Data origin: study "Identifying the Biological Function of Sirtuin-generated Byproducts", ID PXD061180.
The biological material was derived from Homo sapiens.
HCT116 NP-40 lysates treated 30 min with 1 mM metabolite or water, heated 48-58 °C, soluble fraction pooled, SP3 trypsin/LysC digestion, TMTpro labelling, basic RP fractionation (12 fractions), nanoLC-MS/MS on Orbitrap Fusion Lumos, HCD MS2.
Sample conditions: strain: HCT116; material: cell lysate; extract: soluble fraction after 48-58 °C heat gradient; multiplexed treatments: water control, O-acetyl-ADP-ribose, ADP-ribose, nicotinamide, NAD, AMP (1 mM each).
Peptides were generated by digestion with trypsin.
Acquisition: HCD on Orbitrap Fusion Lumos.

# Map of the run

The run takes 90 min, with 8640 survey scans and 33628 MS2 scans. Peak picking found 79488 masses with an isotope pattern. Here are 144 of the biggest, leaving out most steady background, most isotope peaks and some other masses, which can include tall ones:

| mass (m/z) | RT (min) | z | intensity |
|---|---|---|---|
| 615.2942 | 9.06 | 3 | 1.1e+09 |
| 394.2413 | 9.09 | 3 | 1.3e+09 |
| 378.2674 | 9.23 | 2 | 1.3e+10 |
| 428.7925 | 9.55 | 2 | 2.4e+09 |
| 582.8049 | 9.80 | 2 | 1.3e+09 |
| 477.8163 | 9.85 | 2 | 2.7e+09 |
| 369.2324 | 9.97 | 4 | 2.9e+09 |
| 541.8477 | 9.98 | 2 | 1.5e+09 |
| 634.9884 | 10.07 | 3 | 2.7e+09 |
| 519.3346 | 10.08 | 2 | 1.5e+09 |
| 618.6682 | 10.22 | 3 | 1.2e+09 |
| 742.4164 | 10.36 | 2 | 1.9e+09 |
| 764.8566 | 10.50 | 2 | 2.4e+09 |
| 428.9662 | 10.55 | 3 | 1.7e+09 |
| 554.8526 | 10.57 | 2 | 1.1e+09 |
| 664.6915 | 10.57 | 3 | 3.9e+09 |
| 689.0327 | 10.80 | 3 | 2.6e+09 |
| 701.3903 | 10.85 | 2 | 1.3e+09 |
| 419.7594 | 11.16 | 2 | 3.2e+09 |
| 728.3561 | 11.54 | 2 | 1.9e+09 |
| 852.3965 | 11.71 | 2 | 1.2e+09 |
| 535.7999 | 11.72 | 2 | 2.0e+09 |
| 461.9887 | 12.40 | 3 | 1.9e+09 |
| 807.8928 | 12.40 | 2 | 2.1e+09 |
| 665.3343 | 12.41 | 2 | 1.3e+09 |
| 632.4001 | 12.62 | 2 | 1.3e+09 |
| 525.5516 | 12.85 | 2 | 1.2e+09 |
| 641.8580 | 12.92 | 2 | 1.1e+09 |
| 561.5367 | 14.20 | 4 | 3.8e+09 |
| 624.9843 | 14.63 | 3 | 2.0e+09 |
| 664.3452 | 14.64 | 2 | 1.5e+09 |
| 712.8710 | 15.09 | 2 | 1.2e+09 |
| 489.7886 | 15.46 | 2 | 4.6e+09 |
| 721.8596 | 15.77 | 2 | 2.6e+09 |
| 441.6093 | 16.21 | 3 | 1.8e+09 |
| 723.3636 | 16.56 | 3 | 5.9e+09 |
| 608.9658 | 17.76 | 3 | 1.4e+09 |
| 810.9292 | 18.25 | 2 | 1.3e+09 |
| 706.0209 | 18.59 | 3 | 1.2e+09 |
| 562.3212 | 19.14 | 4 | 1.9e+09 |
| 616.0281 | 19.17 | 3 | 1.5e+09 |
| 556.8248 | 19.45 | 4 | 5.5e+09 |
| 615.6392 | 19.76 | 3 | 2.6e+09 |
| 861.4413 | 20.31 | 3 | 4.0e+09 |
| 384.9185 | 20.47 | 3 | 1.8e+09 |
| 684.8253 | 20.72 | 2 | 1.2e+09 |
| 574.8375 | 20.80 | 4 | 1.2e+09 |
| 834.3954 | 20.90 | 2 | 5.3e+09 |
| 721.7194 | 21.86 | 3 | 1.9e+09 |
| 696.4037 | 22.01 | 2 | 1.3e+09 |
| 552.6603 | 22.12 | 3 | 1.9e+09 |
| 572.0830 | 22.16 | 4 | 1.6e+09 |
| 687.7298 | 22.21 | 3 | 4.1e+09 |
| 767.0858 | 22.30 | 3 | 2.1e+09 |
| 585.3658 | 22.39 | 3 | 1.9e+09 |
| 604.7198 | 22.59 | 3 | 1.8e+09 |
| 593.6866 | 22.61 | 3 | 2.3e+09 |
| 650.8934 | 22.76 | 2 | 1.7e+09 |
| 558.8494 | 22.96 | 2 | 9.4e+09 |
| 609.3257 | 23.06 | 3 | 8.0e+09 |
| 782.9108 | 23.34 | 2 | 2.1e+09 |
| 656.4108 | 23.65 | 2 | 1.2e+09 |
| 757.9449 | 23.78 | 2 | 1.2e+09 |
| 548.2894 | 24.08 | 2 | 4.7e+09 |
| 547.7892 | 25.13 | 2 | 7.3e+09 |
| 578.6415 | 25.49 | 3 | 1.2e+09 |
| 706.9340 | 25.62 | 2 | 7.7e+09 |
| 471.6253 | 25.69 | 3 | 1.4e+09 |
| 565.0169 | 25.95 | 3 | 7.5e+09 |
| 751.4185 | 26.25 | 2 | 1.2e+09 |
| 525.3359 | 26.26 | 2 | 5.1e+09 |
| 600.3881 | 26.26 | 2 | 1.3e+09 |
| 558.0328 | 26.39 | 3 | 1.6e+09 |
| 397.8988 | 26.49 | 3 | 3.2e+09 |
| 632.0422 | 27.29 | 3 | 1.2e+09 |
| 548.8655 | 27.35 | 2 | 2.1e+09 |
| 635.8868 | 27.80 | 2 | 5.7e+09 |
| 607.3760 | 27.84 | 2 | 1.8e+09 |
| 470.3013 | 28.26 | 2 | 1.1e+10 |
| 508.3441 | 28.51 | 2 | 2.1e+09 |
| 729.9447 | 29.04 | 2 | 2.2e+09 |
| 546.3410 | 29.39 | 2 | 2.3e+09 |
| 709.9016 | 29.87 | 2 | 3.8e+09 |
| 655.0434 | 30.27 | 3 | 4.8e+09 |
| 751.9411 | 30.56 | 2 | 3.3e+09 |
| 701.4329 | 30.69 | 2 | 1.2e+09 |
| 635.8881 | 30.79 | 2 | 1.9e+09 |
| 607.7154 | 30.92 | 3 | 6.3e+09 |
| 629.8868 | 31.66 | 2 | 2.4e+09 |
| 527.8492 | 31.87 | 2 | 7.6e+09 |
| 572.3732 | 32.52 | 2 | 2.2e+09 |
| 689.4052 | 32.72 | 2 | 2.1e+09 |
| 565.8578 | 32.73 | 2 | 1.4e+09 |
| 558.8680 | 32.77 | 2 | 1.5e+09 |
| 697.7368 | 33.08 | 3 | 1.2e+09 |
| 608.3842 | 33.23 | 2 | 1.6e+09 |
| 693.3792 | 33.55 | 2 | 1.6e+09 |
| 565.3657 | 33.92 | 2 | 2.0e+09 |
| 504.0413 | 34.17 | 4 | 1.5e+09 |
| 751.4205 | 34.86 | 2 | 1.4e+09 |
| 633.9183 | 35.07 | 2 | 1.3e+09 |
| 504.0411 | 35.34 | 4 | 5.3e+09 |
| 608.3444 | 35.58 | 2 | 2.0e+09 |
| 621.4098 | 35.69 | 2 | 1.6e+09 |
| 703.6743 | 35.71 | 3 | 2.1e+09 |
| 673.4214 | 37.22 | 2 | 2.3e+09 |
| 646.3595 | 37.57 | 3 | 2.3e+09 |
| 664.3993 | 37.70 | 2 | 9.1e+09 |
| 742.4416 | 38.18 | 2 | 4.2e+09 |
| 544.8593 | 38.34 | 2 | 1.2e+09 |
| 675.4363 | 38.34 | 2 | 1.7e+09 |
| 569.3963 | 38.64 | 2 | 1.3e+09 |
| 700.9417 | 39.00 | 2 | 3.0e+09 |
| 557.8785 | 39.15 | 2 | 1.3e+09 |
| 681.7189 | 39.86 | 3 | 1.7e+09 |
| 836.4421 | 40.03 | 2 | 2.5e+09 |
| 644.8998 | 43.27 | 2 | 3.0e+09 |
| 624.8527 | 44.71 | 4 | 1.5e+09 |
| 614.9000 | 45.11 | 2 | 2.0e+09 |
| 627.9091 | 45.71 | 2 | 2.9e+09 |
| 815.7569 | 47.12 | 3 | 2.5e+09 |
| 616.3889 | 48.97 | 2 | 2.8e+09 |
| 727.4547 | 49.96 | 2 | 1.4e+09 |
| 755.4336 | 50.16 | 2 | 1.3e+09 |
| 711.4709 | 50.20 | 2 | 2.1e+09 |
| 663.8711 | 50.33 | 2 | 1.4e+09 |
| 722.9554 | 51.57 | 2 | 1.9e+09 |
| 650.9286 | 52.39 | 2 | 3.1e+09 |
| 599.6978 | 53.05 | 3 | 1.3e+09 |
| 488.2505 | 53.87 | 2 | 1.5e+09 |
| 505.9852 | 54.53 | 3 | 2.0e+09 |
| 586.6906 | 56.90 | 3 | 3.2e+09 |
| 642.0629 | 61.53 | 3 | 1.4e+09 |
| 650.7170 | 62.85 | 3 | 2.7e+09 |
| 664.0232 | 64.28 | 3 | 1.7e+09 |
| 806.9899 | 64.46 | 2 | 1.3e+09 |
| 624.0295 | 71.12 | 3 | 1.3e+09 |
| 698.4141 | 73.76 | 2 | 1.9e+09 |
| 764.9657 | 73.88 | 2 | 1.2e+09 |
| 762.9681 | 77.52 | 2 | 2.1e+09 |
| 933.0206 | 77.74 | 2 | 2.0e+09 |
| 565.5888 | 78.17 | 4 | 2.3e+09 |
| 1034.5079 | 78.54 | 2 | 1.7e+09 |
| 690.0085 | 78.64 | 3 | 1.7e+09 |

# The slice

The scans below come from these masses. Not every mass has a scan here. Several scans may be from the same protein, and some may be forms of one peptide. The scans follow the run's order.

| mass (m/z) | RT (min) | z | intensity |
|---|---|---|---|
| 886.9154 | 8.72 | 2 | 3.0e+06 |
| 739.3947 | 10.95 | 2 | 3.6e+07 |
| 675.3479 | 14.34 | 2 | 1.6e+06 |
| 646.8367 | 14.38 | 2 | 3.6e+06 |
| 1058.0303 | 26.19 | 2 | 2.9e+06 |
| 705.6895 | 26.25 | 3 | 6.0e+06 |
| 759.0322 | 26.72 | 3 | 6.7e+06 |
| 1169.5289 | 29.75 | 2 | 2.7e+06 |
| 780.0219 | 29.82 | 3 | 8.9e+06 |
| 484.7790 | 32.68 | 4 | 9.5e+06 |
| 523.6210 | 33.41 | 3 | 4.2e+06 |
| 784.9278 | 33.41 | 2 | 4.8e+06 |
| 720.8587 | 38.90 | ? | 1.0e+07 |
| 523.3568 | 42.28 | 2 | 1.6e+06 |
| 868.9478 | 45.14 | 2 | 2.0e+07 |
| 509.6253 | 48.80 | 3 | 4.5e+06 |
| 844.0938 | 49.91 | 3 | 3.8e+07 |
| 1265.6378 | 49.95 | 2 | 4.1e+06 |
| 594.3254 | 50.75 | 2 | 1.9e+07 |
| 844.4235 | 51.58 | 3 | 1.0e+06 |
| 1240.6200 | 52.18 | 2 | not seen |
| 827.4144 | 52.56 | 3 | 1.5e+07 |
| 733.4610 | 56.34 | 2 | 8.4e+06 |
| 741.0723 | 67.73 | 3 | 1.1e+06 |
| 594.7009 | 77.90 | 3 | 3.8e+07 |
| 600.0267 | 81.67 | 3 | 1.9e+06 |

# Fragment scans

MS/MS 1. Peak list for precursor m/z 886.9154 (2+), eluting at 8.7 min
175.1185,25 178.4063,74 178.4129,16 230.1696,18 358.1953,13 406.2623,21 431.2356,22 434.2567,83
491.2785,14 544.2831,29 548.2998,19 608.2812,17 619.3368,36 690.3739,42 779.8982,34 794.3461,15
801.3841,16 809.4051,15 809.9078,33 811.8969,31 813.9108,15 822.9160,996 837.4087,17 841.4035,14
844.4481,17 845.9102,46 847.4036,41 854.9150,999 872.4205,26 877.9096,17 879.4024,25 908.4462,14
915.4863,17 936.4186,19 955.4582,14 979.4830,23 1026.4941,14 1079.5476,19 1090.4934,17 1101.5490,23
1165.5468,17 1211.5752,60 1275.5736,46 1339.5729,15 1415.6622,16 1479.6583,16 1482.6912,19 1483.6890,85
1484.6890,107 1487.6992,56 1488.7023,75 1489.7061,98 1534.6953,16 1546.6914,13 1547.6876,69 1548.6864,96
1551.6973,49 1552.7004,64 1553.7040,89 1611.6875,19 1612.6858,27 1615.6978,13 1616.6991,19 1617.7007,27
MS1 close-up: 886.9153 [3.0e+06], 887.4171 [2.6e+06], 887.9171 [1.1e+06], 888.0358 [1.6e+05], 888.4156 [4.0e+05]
Peaks accounted for:
175.1185 → y1
406.2623 → a1
434.2567 → b1
491.2785 → b2
544.2831 → y5-CH4SO
548.2998 → b3
608.2812 → y5
619.3368 → b4
690.3739 → b5
794.3461 → y7
801.3841 → y8-CH4SO
837.4087 → b6
844.4481 → b7-CH4SO
854.9150 → precursor-CH4SO++
872.4205 → y9-CH4SO
877.9096 → precursor-H2O++
908.4462 → b7
915.4863 → b8-CH4SO
936.4186 → y9
979.4830 → b8
1090.4934 → y11-CH4SO
1101.5490 → b10-CH4SO
1165.5468 → b10
1275.5736 → y14-CH4SO
1339.5729 → y14
Sequences that fit:
#1 [+304.2071]-EGGAAM[+15.9949]AAGESM[+15.9949]AQR | 90%
Source protein: Oligoribonuclease, mitochondrial (REXO2, Q9Y3B8)

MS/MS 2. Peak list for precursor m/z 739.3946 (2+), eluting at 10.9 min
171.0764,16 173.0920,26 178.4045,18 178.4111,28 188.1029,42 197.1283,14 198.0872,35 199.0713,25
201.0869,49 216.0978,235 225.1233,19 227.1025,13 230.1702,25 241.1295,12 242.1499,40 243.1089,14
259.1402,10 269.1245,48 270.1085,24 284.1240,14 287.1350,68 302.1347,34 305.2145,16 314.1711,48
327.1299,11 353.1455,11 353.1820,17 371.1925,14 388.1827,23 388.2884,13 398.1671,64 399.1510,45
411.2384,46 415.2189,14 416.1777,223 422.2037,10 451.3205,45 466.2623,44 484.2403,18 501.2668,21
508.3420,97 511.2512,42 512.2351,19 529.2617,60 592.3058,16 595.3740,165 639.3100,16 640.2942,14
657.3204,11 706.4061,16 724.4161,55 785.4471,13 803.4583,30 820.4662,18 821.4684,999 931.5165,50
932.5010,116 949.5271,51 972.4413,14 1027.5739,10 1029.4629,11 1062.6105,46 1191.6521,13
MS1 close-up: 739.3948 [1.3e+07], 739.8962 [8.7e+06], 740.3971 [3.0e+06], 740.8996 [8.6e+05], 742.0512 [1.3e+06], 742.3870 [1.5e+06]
Peaks accounted for:
173.0920 → internal-TA
188.1029 → a2
198.0872 → b2-H2O
199.0713 → b2-NH3
201.0869 → internal-AE
216.0978 → b2
227.1025 → internal-PE
242.1499 → internal-LQ
259.1402 → a3
269.1245 → b3-H2O
270.1085 → b3-NH3
284.1240 → internal-TAE-H2O
287.1350 → b3
302.1347 → internal-TAE
305.2145 → tag ion
314.1711 → internal-AEL
353.1820 → internal-ELQ-H2O
371.1925 → internal-ELQ
388.1827 → a4
398.1671 → b4-H2O
399.1510 → b4-NH3
411.2384 → y5++
415.2189 → internal-TAEL
416.1777 → b4
451.3205 → y1
466.2623 → y6-H2O++
501.2668 → a5
508.3420 → y2
511.2512 → b5-H2O
512.2351 → b5-NH3
529.2617 → b5
595.3740 → y3
639.3100 → b6-H2O
640.2942 → b6-NH3
657.3204 → b6
706.4061 → y4-H2O
724.4161 → y4
803.4583 → y5-H2O
821.4684 → y5
931.5165 → y6-H2O
932.5010 → y6-NH3
949.5271 → y6
1062.6105 → y7
1191.6521 → y8
Sequences that fit:
#1 NTAELQPESGK[+304.2071] | 99%
Source protein: Protein phosphatase 1G (PPM1G, O15355)

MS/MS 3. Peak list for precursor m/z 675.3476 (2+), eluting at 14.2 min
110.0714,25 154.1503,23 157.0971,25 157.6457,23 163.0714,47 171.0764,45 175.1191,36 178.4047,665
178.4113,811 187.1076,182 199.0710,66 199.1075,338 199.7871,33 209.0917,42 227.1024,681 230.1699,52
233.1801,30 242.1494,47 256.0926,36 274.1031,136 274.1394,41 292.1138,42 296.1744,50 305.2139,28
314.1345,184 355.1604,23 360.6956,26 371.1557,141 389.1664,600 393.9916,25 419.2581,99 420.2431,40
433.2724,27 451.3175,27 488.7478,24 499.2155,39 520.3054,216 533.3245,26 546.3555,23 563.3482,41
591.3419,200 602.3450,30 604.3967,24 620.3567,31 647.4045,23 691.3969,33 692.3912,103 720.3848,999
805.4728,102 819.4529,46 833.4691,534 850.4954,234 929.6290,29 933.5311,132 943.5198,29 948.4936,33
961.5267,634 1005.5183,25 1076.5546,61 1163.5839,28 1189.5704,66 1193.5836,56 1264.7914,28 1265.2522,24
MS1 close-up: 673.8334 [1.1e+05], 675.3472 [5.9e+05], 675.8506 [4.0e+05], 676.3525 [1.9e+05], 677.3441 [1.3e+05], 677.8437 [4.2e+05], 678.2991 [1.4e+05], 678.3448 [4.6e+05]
Peaks accounted for:
163.0714 → y2
199.1075 → internal-PE-CO
209.0917 → internal-PE-H2O
227.1024 → internal-PE
242.1494 → internal-LQ
274.1031 → y3-H2O
292.1138 → y3
305.2139 → tag ion
314.1345 → internal-PES
355.1604 → internal-QPE
371.1557 → y4-H2O
389.1664 → y4
419.2581 → b1
499.2155 → y5-H2O
520.3054 → b2
563.3482 → a3
591.3419 → b3
692.3912 → a4
720.3848 → b4
805.4728 → a5
833.4691 → b5
933.5311 → a6
943.5198 → b6-H2O
961.5267 → b6
Sequences that fit:
#1 [+304.2071]-NTAELQPESG | 99%
Source protein: Protein phosphatase 1G (PPM1G, O15355)

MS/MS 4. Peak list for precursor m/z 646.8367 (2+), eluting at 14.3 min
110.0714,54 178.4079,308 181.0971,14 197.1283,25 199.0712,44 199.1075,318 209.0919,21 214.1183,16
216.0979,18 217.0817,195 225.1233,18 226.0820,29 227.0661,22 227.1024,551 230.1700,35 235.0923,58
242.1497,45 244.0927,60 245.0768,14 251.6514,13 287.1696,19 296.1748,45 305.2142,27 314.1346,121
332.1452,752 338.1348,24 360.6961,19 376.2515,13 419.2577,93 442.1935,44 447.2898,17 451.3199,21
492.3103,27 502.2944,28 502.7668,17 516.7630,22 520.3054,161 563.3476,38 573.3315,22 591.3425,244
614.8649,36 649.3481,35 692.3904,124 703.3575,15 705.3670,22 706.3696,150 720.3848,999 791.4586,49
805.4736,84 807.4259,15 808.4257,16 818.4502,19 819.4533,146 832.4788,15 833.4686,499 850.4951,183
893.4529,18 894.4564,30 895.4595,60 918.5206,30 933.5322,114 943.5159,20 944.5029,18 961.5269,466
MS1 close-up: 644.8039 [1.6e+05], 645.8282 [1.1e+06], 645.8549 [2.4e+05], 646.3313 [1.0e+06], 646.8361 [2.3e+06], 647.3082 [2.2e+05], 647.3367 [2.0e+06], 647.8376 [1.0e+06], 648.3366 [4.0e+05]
Against scan 3, the neutral mass is about 57.02 Da lighter. Recurring here: scan 3's b1, b2, b3, b4, b5 and b6. Shifted by that mass: that scan's y3 to 235.0923 (y2 here), y4 to 332.1452 (y3 here).
Peaks accounted for:
199.1075 → internal-PE-CO
209.0919 → internal-PE-H2O
217.0817 → y2-H2O
227.1024 → internal-PE
235.0923 → y2
242.1497 → internal-LQ
305.2142 → tag ion
314.1346 → y3-H2O
332.1452 → y3
419.2577 → b1
442.1935 → y4-H2O
492.3103 → a2
502.2944 → b2-H2O
520.3054 → b2
563.3476 → a3
573.3315 → b3-H2O
591.3425 → b3
692.3904 → a4
703.3575 → b4-NH3
720.3848 → b4
805.4736 → a5
833.4686 → b5
933.5322 → a6
943.5159 → b6-H2O
944.5029 → b6-NH3
961.5269 → b6
Sequences that fit:
#1 [+304.2071]-NTAELQPES | 99%
Source protein: Protein phosphatase 1G (PPM1G, O15355)

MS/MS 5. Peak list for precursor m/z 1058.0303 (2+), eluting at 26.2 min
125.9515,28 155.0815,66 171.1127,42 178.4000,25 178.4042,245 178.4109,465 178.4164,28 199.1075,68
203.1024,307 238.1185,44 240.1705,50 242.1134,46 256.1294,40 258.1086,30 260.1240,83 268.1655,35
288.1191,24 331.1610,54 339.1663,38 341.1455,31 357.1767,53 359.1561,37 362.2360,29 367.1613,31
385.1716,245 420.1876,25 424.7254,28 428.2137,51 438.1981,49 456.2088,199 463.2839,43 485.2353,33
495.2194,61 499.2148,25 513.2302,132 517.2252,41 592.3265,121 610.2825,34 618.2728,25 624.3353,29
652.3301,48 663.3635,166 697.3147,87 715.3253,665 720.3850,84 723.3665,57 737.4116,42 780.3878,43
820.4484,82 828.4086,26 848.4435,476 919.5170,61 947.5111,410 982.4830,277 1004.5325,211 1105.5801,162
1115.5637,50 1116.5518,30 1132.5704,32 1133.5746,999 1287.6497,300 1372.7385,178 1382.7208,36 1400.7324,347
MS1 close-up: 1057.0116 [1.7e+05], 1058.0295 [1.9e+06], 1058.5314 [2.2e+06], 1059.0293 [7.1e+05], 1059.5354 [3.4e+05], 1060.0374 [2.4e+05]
Peaks accounted for:
155.0815 → internal-PG
171.1127 → internal-GI
199.1075 → internal-PT
203.1024 → y2
238.1185 → internal-PTG-H2O
242.1134 → y3-H2O
256.1294 → internal-PTG
258.1086 → internal-EAG
260.1240 → y3
268.1655 → internal-PGI
288.1191 → internal-TGE
331.1610 → y4
341.1455 → internal-GEPG
359.1561 → internal-TEAG
362.2360 → b1
385.1716 → internal-PTGE
456.2088 → internal-PTGEA
463.2839 → b2
499.2148 → y6-H2O
513.2302 → internal-PTGEAG
517.2252 → y6
592.3265 → b3
618.2728 → y7
663.3635 → b4
697.3147 → y8-H2O
715.3253 → y8
720.3850 → b5
820.4484 → a6
828.4086 → y9
848.4435 → b6
919.5170 → a7
947.5111 → b7
982.4830 → y11
1004.5325 → b8
1105.5801 → a9
1115.5637 → b9-H2O
1116.5518 → b9-NH3
1133.5746 → b9
1287.6497 → b11
1372.7385 → a12
1382.7208 → b12-H2O
1400.7324 → b12
Sequences that fit:
#1 [+304.2071]-GTEAGQVGEPGIPTGEAGPS | 99%
Source protein: Protein phosphatase 1G (PPM1G, O15355)

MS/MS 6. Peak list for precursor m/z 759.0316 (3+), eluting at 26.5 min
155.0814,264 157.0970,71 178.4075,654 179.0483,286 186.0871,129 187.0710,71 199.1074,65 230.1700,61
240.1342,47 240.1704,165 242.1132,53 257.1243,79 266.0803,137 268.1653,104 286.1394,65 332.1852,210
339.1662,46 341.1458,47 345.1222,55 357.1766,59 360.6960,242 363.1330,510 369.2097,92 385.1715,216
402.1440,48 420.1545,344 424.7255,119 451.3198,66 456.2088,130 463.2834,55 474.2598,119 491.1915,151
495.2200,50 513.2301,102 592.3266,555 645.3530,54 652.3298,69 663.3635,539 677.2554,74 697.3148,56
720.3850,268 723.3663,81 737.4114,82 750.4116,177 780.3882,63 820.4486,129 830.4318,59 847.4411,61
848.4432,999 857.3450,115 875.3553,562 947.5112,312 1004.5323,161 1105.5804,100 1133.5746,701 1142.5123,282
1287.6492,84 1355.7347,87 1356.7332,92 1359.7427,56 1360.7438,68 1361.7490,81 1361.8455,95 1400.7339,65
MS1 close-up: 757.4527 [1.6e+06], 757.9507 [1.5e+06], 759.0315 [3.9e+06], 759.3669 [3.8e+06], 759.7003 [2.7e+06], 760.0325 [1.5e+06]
Compared with scan 5, the neutral mass is about 160.03 Da heavier. Shared peaks include scan 5's b4, b5, b6, b7, b8, b9, b11 and b12. Moved by the same mass: that scan's y2 to 363.1330 (y3 here), y3 to 420.1545 (y4 here), y4 to 491.1915 (y5 here), y6 to 677.2554 (y7 here), y8 to 875.3553 (y9 here).
Peaks accounted for:
155.0814 → internal-PG
157.0970 → internal-VG
179.0483 → y1
186.0871 → internal-GQ
187.0710 → internal-GE
199.1074 → internal-PT
242.1132 → internal-GPS
257.1243 → internal-AGQ
266.0803 → y2
268.1653 → internal-PGI
286.1394 → internal-VGE
341.1458 → internal-GEPG
345.1222 → y3-H2O
363.1330 → y3
385.1715 → internal-PTGE
402.1440 → y4-H2O
420.1545 → y4
456.2088 → internal-PTGEA
463.2834 → b2
491.1915 → y5
513.2301 → internal-PTGEAG
592.3266 → b3
645.3530 → b4-H2O
663.3635 → b4
677.2554 → y7
720.3850 → b5
820.4486 → a6
830.4318 → b6-H2O
848.4432 → b6
857.3450 → y9-H2O
875.3553 → y9
947.5112 → b7
1004.5323 → b8
1105.5804 → a9
1133.5746 → b9
1142.5123 → y12
1287.6492 → b11
1400.7339 → b12
Sequences that fit:
#1 [+304.2071]-GTEAGQVGEPGIPTGEAGPSC[+57.0215] | 99%
Source protein: Protein phosphatase 1G (PPM1G, O15355)

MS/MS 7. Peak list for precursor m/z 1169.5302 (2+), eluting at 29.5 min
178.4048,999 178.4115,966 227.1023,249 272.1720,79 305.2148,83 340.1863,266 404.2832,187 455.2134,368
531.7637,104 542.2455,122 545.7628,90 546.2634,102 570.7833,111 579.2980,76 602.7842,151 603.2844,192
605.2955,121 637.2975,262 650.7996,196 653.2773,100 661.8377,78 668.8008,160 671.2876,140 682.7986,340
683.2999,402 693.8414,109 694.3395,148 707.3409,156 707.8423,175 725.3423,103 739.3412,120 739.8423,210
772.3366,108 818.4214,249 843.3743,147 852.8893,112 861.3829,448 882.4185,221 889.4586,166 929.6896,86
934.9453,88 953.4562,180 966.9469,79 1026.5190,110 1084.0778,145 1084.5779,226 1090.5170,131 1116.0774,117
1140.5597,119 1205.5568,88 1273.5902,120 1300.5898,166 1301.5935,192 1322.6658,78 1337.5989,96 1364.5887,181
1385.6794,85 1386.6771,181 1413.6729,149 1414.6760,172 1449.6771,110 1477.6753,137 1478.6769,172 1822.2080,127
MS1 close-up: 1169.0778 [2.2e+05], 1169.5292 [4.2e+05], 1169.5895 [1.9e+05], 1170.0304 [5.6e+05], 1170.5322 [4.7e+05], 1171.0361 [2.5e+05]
Peaks accounted for:
305.2148 → tag ion
404.2832 → b1
682.7986 → b9++
683.2999 → b9++ 13C
739.3412 → b10++
739.8423 → b10++ 13C
818.4214 → b5-CH4SO
843.3743 → y8-H2O
861.3829 → y8
882.4185 → b5
889.4586 → b6-CH4SO
953.4562 → b6
1026.5190 → b7-CH4SO
1090.5170 → b7
1140.5597 → b8-CH4SO
1300.5898 → b9-CH4SO
1301.5935 → b9-CH4SO 13C
1364.5887 → b9
1413.6729 → b10-CH4SO
1414.6760 → b10-CH4SO 13C
1449.6771 → a10
1477.6753 → b10
1478.6769 → b10 13C
Sequences that fit:
#1 [+304.2071]-VSM[+15.9949]EDAHNC[+57.0215]IPELDSETA | 85%
Source protein: Protein phosphatase 1G (PPM1G, O15355)

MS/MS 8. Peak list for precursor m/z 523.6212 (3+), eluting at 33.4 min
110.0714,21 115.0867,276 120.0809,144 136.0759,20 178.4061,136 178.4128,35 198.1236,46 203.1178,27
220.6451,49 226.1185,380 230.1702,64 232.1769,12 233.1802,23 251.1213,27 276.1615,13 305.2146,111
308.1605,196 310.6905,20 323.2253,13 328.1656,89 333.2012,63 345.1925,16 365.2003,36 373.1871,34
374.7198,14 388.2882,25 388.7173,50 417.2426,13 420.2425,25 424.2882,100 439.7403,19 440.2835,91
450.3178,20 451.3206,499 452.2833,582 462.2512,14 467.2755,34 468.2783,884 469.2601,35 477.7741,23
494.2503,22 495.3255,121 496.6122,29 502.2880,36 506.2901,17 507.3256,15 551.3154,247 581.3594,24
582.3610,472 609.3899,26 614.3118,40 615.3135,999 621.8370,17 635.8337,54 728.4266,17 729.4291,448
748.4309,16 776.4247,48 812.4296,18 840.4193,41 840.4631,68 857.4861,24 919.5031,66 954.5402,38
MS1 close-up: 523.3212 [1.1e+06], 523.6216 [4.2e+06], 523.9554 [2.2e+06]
Peaks accounted for:
120.0809 → Imm-F
136.0759 → Imm-Y
198.1236 → internal-PQ-CO
226.1185 → internal-PQ
305.2146 → tag ion
373.1871 → internal-PQF
440.2835 → a1
451.3206 → y1
468.2783 → b1
469.2601 → y5-NH3++
477.7741 → y5++
502.2880 → precursor-CH4SO+++
551.3154 → b2-CH4SO
582.3610 → y2
615.3135 → b2
729.4291 → y3
776.4247 → b4-CH4SO
812.4296 → a4
840.4193 → b4
840.4631 → y4-NH3
857.4861 → y4
954.5402 → y5
Sequences that fit:
#1 [+304.2071]-YM[+15.9949]PQFMK[+304.2071] | 99%
Source protein: Oligoribonuclease, mitochondrial (REXO2, Q9Y3B8)

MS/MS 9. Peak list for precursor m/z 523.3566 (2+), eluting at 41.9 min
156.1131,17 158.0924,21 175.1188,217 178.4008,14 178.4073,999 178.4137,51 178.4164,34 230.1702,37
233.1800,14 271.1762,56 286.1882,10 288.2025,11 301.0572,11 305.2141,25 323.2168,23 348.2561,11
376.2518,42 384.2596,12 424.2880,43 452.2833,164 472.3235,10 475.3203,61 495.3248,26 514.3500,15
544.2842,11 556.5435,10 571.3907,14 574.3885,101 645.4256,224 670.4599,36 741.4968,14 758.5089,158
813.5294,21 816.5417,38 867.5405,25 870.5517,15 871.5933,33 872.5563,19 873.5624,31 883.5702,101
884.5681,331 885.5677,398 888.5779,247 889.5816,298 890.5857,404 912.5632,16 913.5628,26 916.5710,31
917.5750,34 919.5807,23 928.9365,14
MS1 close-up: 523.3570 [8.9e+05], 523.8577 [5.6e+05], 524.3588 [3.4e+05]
Peaks accounted for:
158.0924 → y1-NH3
175.1188 → y1
271.1762 → y2-NH3
288.2025 → y2
305.2141 → tag ion
348.2561 → a1
376.2518 → b1
384.2596 → y3-NH3
472.3235 → y4
475.3203 → b2
514.3500 → precursor-H2O++
571.3907 → y5
574.3885 → b3
645.4256 → b4
670.4599 → y6
758.5089 → b5
871.5933 → b6
Sequences that fit:
#1 [+304.2071]-AVVALIR | 99%
Source protein: Protein phosphatase 1G (PPM1G, O15355)

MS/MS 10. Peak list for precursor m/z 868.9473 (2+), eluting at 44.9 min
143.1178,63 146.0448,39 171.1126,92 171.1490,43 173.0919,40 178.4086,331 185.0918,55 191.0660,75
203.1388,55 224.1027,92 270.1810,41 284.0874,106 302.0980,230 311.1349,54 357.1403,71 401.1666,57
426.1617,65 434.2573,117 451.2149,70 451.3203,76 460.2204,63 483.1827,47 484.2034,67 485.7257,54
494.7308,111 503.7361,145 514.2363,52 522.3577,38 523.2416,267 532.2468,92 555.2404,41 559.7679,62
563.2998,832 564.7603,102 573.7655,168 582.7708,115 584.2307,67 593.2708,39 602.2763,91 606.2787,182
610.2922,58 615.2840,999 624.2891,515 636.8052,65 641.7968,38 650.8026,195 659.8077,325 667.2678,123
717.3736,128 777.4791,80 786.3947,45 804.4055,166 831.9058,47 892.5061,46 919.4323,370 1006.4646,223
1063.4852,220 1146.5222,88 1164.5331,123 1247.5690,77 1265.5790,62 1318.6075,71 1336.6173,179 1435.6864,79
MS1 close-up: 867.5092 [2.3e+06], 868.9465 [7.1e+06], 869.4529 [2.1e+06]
Peaks accounted for:
203.1388 → y2
270.1810 → internal-AVV
357.1403 → internal-PGSD
434.2573 → b1
563.2998 → b2
717.3736 → b4
786.3947 → b5-H2O
804.4055 → b5
919.4323 → b6
1006.4646 → b7
1063.4852 → b8
1146.5222 → b9-H2O
1164.5331 → b9
1247.5690 → b10-H2O
1265.5790 → b10
1318.6075 → b11-H2O
1336.6173 → b11
1435.6864 → b12
Sequences that fit:
#1 [+304.2071]-EEPGSDSGTTAVVAL | 99%
Source protein: Protein phosphatase 1G (PPM1G, O15355)

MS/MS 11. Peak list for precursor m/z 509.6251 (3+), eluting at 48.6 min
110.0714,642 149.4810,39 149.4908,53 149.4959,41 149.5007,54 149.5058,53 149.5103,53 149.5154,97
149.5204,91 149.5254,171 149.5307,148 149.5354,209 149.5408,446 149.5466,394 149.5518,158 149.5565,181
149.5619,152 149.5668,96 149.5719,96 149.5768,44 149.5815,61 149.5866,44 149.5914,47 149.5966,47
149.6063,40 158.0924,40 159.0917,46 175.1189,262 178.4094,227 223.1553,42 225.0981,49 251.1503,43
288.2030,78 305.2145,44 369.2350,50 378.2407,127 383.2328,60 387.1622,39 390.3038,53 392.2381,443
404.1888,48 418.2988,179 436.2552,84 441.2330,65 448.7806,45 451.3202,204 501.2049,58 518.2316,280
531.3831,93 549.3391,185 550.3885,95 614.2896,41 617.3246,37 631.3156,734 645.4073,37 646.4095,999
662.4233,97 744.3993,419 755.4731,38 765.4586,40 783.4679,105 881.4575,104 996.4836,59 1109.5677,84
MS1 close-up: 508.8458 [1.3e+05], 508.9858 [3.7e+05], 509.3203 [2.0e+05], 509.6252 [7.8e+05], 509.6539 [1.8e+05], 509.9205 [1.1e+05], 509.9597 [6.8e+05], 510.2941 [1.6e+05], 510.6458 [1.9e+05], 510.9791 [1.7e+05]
Peaks accounted for:
110.0714 → Imm-H
158.0924 → y1-NH3
175.1189 → y1
223.1553 → internal-HL-CO
251.1503 → internal-HL
305.2145 → tag ion
383.2328 → b4-H2O++
387.1622 → y3-NH3
390.3038 → a1
392.2381 → b4++
404.1888 → y3
418.2988 → b1
441.2330 → y7++
448.7806 → b5++
501.2049 → y4-NH3
518.2316 → y4
531.3831 → b2
614.2896 → y5-NH3
631.3156 → y5
646.4095 → b3
744.3993 → y6
755.4731 → a4
765.4586 → b4-H2O
783.4679 → b4
881.4575 → y7
996.4836 → y8
1109.5677 → y9
Sequences that fit:
#1 [+304.2071]-ILDHLINNDR | 99%
Source protein: Nonsense-mediated mRNA decay factor SMG9 (SMG9, Q9H0W8)

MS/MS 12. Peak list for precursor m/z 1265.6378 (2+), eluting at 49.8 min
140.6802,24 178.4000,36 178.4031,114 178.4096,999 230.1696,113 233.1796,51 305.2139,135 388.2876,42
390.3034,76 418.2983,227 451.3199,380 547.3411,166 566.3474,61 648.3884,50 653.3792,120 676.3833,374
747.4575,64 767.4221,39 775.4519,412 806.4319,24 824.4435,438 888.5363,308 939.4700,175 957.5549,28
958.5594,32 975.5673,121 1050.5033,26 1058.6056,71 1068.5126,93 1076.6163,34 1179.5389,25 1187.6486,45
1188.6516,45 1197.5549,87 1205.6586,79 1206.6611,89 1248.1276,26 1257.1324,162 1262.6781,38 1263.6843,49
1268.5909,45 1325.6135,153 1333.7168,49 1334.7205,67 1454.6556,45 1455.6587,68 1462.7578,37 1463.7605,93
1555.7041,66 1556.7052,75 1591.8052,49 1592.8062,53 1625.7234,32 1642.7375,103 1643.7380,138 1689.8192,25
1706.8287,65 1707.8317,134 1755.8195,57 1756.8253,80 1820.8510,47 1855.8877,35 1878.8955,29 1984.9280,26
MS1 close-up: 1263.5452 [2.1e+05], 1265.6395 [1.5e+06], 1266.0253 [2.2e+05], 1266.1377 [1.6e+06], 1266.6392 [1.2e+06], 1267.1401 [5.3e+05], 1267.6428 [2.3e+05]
Peaks accounted for:
305.2139 → tag ion
390.3034 → a1
418.2983 → b1
451.3199 → y1
547.3411 → b2
566.3474 → y2
648.3884 → a3
653.3792 → y3
676.3833 → b3
747.4575 → a4
767.4221 → y4
775.4519 → b4
806.4319 → y5-H2O
824.4435 → y5
888.5363 → b5
939.4700 → y6
957.5549 → b6-H2O
958.5594 → b6-H2O 13C
975.5673 → b6
1050.5033 → y7-H2O
1058.6056 → b7-H2O
1068.5126 → y7
1076.6163 → b7
1179.5389 → y8-H2O
1187.6486 → b8-H2O
1188.6516 → b8-H2O 13C
1197.5549 → y8
1205.6586 → b8
1206.6611 → b8 13C
1257.1324 → precursor-NH3++
1262.6781 → b9
1263.6843 → b9 13C
1268.5909 → y9
1325.6135 → y10
1333.7168 → b10
1334.7205 → b10 13C
1454.6556 → y11
1455.6587 → y11 13C
1462.7578 → b11
1555.7041 → y12
1556.7052 → y12 13C
1591.8052 → b12
1592.8062 → b12 13C
1625.7234 → y13-NH3
1642.7375 → y13
1643.7380 → y13 13C
1706.8287 → b13
1755.8195 → y14
1756.8253 → y14 13C
Sequences that fit:
#1 [+304.2071]-LEEVLSTEGAEEN[+0.9840]GNSDK[+304.2071] | 99%
Source protein: Protein phosphatase 1G (PPM1G, O15355)

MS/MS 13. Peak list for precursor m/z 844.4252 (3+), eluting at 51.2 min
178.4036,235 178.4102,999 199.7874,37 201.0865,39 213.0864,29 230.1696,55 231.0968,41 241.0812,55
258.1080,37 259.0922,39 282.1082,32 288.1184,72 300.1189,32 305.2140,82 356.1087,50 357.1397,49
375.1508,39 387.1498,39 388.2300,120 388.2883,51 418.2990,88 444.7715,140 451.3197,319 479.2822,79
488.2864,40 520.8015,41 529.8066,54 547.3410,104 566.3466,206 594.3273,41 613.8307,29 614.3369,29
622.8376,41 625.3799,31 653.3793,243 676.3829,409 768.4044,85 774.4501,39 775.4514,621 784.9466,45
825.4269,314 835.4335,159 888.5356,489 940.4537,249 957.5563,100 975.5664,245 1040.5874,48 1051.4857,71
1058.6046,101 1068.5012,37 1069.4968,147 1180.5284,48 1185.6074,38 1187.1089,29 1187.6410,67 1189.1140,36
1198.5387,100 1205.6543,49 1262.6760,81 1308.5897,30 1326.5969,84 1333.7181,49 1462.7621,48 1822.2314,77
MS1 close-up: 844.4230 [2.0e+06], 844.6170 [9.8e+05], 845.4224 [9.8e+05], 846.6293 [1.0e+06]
Peaks accounted for:
201.0865 → internal-AE
213.0864 → internal-TE-H2O
231.0968 → internal-TE
241.0812 → internal-EE-H2O
258.1080 → internal-EGA
259.0922 → internal-EE
288.1184 → internal-TEG
305.2140 → tag ion
375.1508 → internal-STEG
387.1498 → internal-EGAE
418.2990 → b1
451.3197 → y1
547.3410 → b2
566.3466 → y2
653.3793 → y3
676.3829 → b3
768.4044 → y4
775.4514 → b4
825.4269 → y5
888.5356 → b5
957.5563 → b6-H2O
975.5664 → b6
1051.4857 → y7-NH3
1058.6046 → b7-H2O
1180.5284 → y8-NH3
1187.6410 → b8-H2O
1205.6543 → b8
1262.6760 → b9
1308.5897 → y10-NH3
1333.7181 → b10
1462.7621 → b11
Sequences that fit:
#1 [+304.2071]-LEEVLSTEGAEENGN[+0.9840]SDK[+304.2071] with an M+1 precursor | 90%
Source protein: Protein phosphatase 1G (PPM1G, O15355)

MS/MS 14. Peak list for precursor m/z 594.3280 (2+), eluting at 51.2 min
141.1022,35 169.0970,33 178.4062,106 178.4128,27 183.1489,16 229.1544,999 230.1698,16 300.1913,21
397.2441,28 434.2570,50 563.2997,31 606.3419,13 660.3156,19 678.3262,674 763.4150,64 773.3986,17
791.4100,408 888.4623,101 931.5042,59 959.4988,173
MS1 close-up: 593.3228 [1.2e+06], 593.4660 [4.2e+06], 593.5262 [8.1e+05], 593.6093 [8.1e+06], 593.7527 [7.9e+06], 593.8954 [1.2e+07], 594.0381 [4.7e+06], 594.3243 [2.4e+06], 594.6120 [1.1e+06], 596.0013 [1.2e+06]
Peaks accounted for:
141.1022 → internal-PA-CO
169.0970 → internal-PA
229.1544 → y2
300.1913 → y3
397.2441 → y4
434.2570 → b1
563.2997 → b2
660.3156 → b3-H2O
678.3262 → b3
763.4150 → a4
773.3986 → b4-H2O
791.4100 → b4
888.4623 → b5
931.5042 → a6
959.4988 → b6
Sequences that fit:
#1 [+304.2071]-EEDIPAPL | 99%
Source protein: Methionine adenosyltransferase 2 subunit beta (MAT2B, Q9NZL9)

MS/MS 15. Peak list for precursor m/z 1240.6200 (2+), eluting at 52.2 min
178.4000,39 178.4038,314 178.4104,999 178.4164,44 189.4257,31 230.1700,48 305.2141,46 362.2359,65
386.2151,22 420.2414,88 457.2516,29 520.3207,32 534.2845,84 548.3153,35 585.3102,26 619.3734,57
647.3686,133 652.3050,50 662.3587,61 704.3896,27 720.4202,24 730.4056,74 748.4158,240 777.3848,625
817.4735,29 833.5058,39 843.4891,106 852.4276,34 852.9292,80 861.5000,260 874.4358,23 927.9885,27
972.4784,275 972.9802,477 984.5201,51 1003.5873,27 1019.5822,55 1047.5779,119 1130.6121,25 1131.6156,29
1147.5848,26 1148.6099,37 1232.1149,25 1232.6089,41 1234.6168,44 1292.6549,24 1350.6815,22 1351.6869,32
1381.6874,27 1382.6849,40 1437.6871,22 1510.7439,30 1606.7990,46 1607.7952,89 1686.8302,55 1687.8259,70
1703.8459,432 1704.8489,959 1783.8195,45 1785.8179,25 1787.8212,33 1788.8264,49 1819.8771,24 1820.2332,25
Peaks accounted for:
305.2141 → tag ion
362.2359 → b1
386.2151 → y4
457.2516 → y5
520.3207 → a2
548.3153 → b2
585.3102 → y6
662.3587 → b3
777.3848 → b4
852.4276 → y16++
874.4358 → b5
984.5201 → y10
1147.5848 → y11
1232.1149 → precursor-NH3++
1232.6089 → precursor-NH3++ 13C
1234.6168 → y12
1381.6874 → y13
1382.6849 → y13 13C
1606.7990 → y15
1686.8302 → y16-NH3
1687.8259 → y16-NH3 13C
1703.8459 → y16
Sequences that fit:
#1 [+304.2071]-GWNDPPQFSYGLQTQAGGPR | 99%
Source protein: Steroid receptor RNA activator 1 (SRA1, Q9HD15)

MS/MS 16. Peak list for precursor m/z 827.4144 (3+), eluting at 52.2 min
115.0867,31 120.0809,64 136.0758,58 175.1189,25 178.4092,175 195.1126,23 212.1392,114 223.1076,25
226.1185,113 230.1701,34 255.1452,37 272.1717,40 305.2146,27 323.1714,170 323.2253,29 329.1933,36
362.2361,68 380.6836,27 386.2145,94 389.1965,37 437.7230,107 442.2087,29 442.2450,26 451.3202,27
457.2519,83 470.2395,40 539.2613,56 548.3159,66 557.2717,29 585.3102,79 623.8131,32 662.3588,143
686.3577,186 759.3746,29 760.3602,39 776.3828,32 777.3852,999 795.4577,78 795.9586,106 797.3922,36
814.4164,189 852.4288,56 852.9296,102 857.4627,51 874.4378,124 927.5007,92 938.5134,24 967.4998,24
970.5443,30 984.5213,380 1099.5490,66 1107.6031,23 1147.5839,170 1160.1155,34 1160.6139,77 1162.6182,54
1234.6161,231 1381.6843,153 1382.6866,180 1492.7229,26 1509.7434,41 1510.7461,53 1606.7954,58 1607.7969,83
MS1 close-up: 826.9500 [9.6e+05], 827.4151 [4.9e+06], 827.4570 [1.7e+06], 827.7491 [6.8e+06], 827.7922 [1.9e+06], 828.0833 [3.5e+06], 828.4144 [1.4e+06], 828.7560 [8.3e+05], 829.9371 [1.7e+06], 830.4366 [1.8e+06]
Same neutral mass as scan 15, in a different charge state and at about the same time. Recurring here: scan 15's y5, y6, y10, y11, y12, y13, y15 and y16++.
Peaks accounted for:
120.0809 → Imm-F
136.0758 → Imm-Y
175.1189 → y1
195.1126 → internal-PP
226.1185 → internal-PQ
255.1452 → y2-NH3
272.1717 → y2
305.2146 → tag ion
323.1714 → internal-PPQ
329.1933 → y3
362.2361 → b1
386.2145 → y4
457.2519 → y5
470.2395 → internal-PPQF
548.3159 → b2
557.2717 → internal-PPQFS
585.3102 → y6
662.3588 → b3
686.3577 → y7
759.3746 → b4-H2O
760.3602 → b4-NH3
777.3852 → b4
797.3922 → y8-NH3
814.4164 → y8
852.4288 → y16++
852.9296 → y16++ 13C
874.4378 → b5
927.5007 → y9
967.4998 → y10-NH3
984.5213 → y10
1099.5490 → b7
1147.5839 → y11
1234.6161 → y12
1381.6843 → y13
1382.6866 → y13 13C
1492.7229 → y14-NH3
1509.7434 → y14
1510.7461 → y14 13C
1606.7954 → y15
1607.7969 → y15 13C
Sequences that fit:
#1 [+304.2071]-GWNDPPQFSYGLQTQAGGPR | 99%
Source protein: Steroid receptor RNA activator 1 (SRA1, Q9HD15)

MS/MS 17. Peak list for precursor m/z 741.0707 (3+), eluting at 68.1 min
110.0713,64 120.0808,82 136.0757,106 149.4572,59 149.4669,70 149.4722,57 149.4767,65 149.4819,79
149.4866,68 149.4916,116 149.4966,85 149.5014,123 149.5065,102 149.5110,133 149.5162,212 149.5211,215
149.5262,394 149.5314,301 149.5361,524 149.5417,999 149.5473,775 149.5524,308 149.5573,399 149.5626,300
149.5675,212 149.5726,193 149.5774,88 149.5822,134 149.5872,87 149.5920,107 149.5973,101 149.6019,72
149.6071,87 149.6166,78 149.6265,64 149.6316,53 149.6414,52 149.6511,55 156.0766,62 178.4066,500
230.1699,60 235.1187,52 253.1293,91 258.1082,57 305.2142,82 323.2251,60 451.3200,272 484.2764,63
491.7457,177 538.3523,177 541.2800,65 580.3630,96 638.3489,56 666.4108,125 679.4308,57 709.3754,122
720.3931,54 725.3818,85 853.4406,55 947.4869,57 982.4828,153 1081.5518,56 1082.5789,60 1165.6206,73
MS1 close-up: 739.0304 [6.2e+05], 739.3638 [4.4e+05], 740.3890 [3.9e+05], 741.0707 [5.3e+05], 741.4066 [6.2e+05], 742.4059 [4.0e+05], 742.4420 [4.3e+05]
Peaks accounted for:
120.0808 → Imm-F
305.2142 → tag ion
451.3200 → y1
538.3523 → y2
638.3489 → b3
666.4108 → y3
725.3818 → b4
853.4406 → b5
982.4828 → b6
1081.5518 → b7
Sequences that fit:
#1 [+304.2071]-VM[+15.9949]SSQEVVDFIQSK[+304.2071] | 90%
Source protein: Protein phosphatase 1G (PPM1G, O15355)

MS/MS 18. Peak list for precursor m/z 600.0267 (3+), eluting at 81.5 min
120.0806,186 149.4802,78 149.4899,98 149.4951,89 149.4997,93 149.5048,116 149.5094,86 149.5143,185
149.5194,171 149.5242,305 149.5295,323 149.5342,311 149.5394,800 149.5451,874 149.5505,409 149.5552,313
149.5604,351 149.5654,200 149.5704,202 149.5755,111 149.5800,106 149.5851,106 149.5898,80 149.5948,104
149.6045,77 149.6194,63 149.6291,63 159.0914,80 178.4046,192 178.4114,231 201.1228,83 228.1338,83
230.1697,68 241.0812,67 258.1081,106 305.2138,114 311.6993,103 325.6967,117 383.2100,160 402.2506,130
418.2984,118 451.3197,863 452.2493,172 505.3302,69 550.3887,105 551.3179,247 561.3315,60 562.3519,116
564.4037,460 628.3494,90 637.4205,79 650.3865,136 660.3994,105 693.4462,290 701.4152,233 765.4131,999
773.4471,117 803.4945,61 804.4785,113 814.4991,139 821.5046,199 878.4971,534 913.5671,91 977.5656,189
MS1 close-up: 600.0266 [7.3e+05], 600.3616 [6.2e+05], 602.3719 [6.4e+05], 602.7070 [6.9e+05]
Peaks accounted for:
305.2138 → tag ion
402.2506 → y4-H2O++
451.3197 → y1
452.2493 → b1
551.3179 → b2
564.4037 → y2
650.3865 → b3
693.4462 → y3
701.4152 → b4-CH4SO
765.4131 → b4
803.4945 → y4-H2O
804.4785 → y4-NH3
814.4991 → b5-CH4SO
821.5046 → y4
878.4971 → b5
913.5671 → b6-CH4SO
977.5656 → b6
Sequences that fit:
#1 [+304.2071]-M[+15.9949]VVDIVQELK[+304.2071] | 99%
Source protein: Pyridoxal kinase (PDXK, O00764)

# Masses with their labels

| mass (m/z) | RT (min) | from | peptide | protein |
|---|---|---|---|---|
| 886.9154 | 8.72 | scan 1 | [+304.2071]-EGGAAM[+15.9949]AAGESM[+15.9949]AQR | REXO2 |
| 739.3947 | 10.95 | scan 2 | NTAELQPESGK[+304.2071] | PPM1G |
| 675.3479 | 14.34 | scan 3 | [+304.2071]-NTAELQPESG | PPM1G |
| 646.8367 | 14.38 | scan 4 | [+304.2071]-NTAELQPES | PPM1G |
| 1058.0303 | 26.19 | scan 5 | [+304.2071]-GTEAGQVGEPGIPTGEAGPS | PPM1G |
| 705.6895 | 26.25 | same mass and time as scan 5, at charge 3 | [+304.2071]-GTEAGQVGEPGIPTGEAGPS | PPM1G |
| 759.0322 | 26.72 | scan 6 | [+304.2071]-GTEAGQVGEPGIPTGEAGPSC[+57.0215] | PPM1G |
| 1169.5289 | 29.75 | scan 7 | [+304.2071]-VSM[+15.9949]EDAHNC[+57.0215]IPELDSETA | PPM1G |
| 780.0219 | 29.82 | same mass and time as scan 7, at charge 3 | [+304.2071]-VSM[+15.9949]EDAHNC[+57.0215]IPELDSETA | PPM1G |
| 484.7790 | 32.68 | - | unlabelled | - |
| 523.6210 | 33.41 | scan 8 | [+304.2071]-YM[+15.9949]PQFMK[+304.2071] | REXO2 |
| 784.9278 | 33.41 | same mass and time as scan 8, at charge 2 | [+304.2071]-YM[+15.9949]PQFMK[+304.2071] | REXO2 |
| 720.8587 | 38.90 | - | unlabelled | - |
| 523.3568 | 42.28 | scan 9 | [+304.2071]-AVVALIR | PPM1G |
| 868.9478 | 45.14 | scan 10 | [+304.2071]-EEPGSDSGTTAVVAL | PPM1G |
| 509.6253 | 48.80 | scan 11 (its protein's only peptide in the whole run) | [+304.2071]-ILDHLINNDR | SMG9 (rests on one peptide) |
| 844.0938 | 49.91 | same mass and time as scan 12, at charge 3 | [+304.2071]-LEEVLSTEGAEEN[+0.9840]GNSDK[+304.2071] | PPM1G |
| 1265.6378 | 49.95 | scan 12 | [+304.2071]-LEEVLSTEGAEEN[+0.9840]GNSDK[+304.2071] | PPM1G |
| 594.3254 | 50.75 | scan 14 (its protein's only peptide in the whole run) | [+304.2071]-EEDIPAPL | MAT2B (rests on one peptide) |
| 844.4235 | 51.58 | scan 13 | [+304.2071]-LEEVLSTEGAEENGN[+0.9840]SDK[+304.2071] with an M+1 precursor | PPM1G |
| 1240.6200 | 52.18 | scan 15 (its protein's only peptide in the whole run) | [+304.2071]-GWNDPPQFSYGLQTQAGGPR | SRA1 (rests on one peptide) |
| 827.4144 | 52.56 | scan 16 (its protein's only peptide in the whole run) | [+304.2071]-GWNDPPQFSYGLQTQAGGPR | SRA1 (rests on one peptide) |
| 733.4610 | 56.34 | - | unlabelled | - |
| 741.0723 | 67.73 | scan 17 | [+304.2071]-VM[+15.9949]SSQEVVDFIQSK[+304.2071] | PPM1G |
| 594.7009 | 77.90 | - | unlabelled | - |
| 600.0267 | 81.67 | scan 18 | [+304.2071]-M[+15.9949]VVDIVQELK[+304.2071] | PDXK |

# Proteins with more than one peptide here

- Scans 1 and 8: 2 peptides of Oligoribonuclease, mitochondrial (REXO2, Q9Y3B8). These scans cover residues 28-42 and 154-160 of its 237 residues.
- Scans 2, 3, 4, 5, 6, 7, 9, 10, 12, 13 and 17: 10 peptides of Protein phosphatase 1G (PPM1G, O15355). These scans cover residues 37-54, 221-241, 321-337, 446-459, 509-519 and 522-539 of its 546 residues.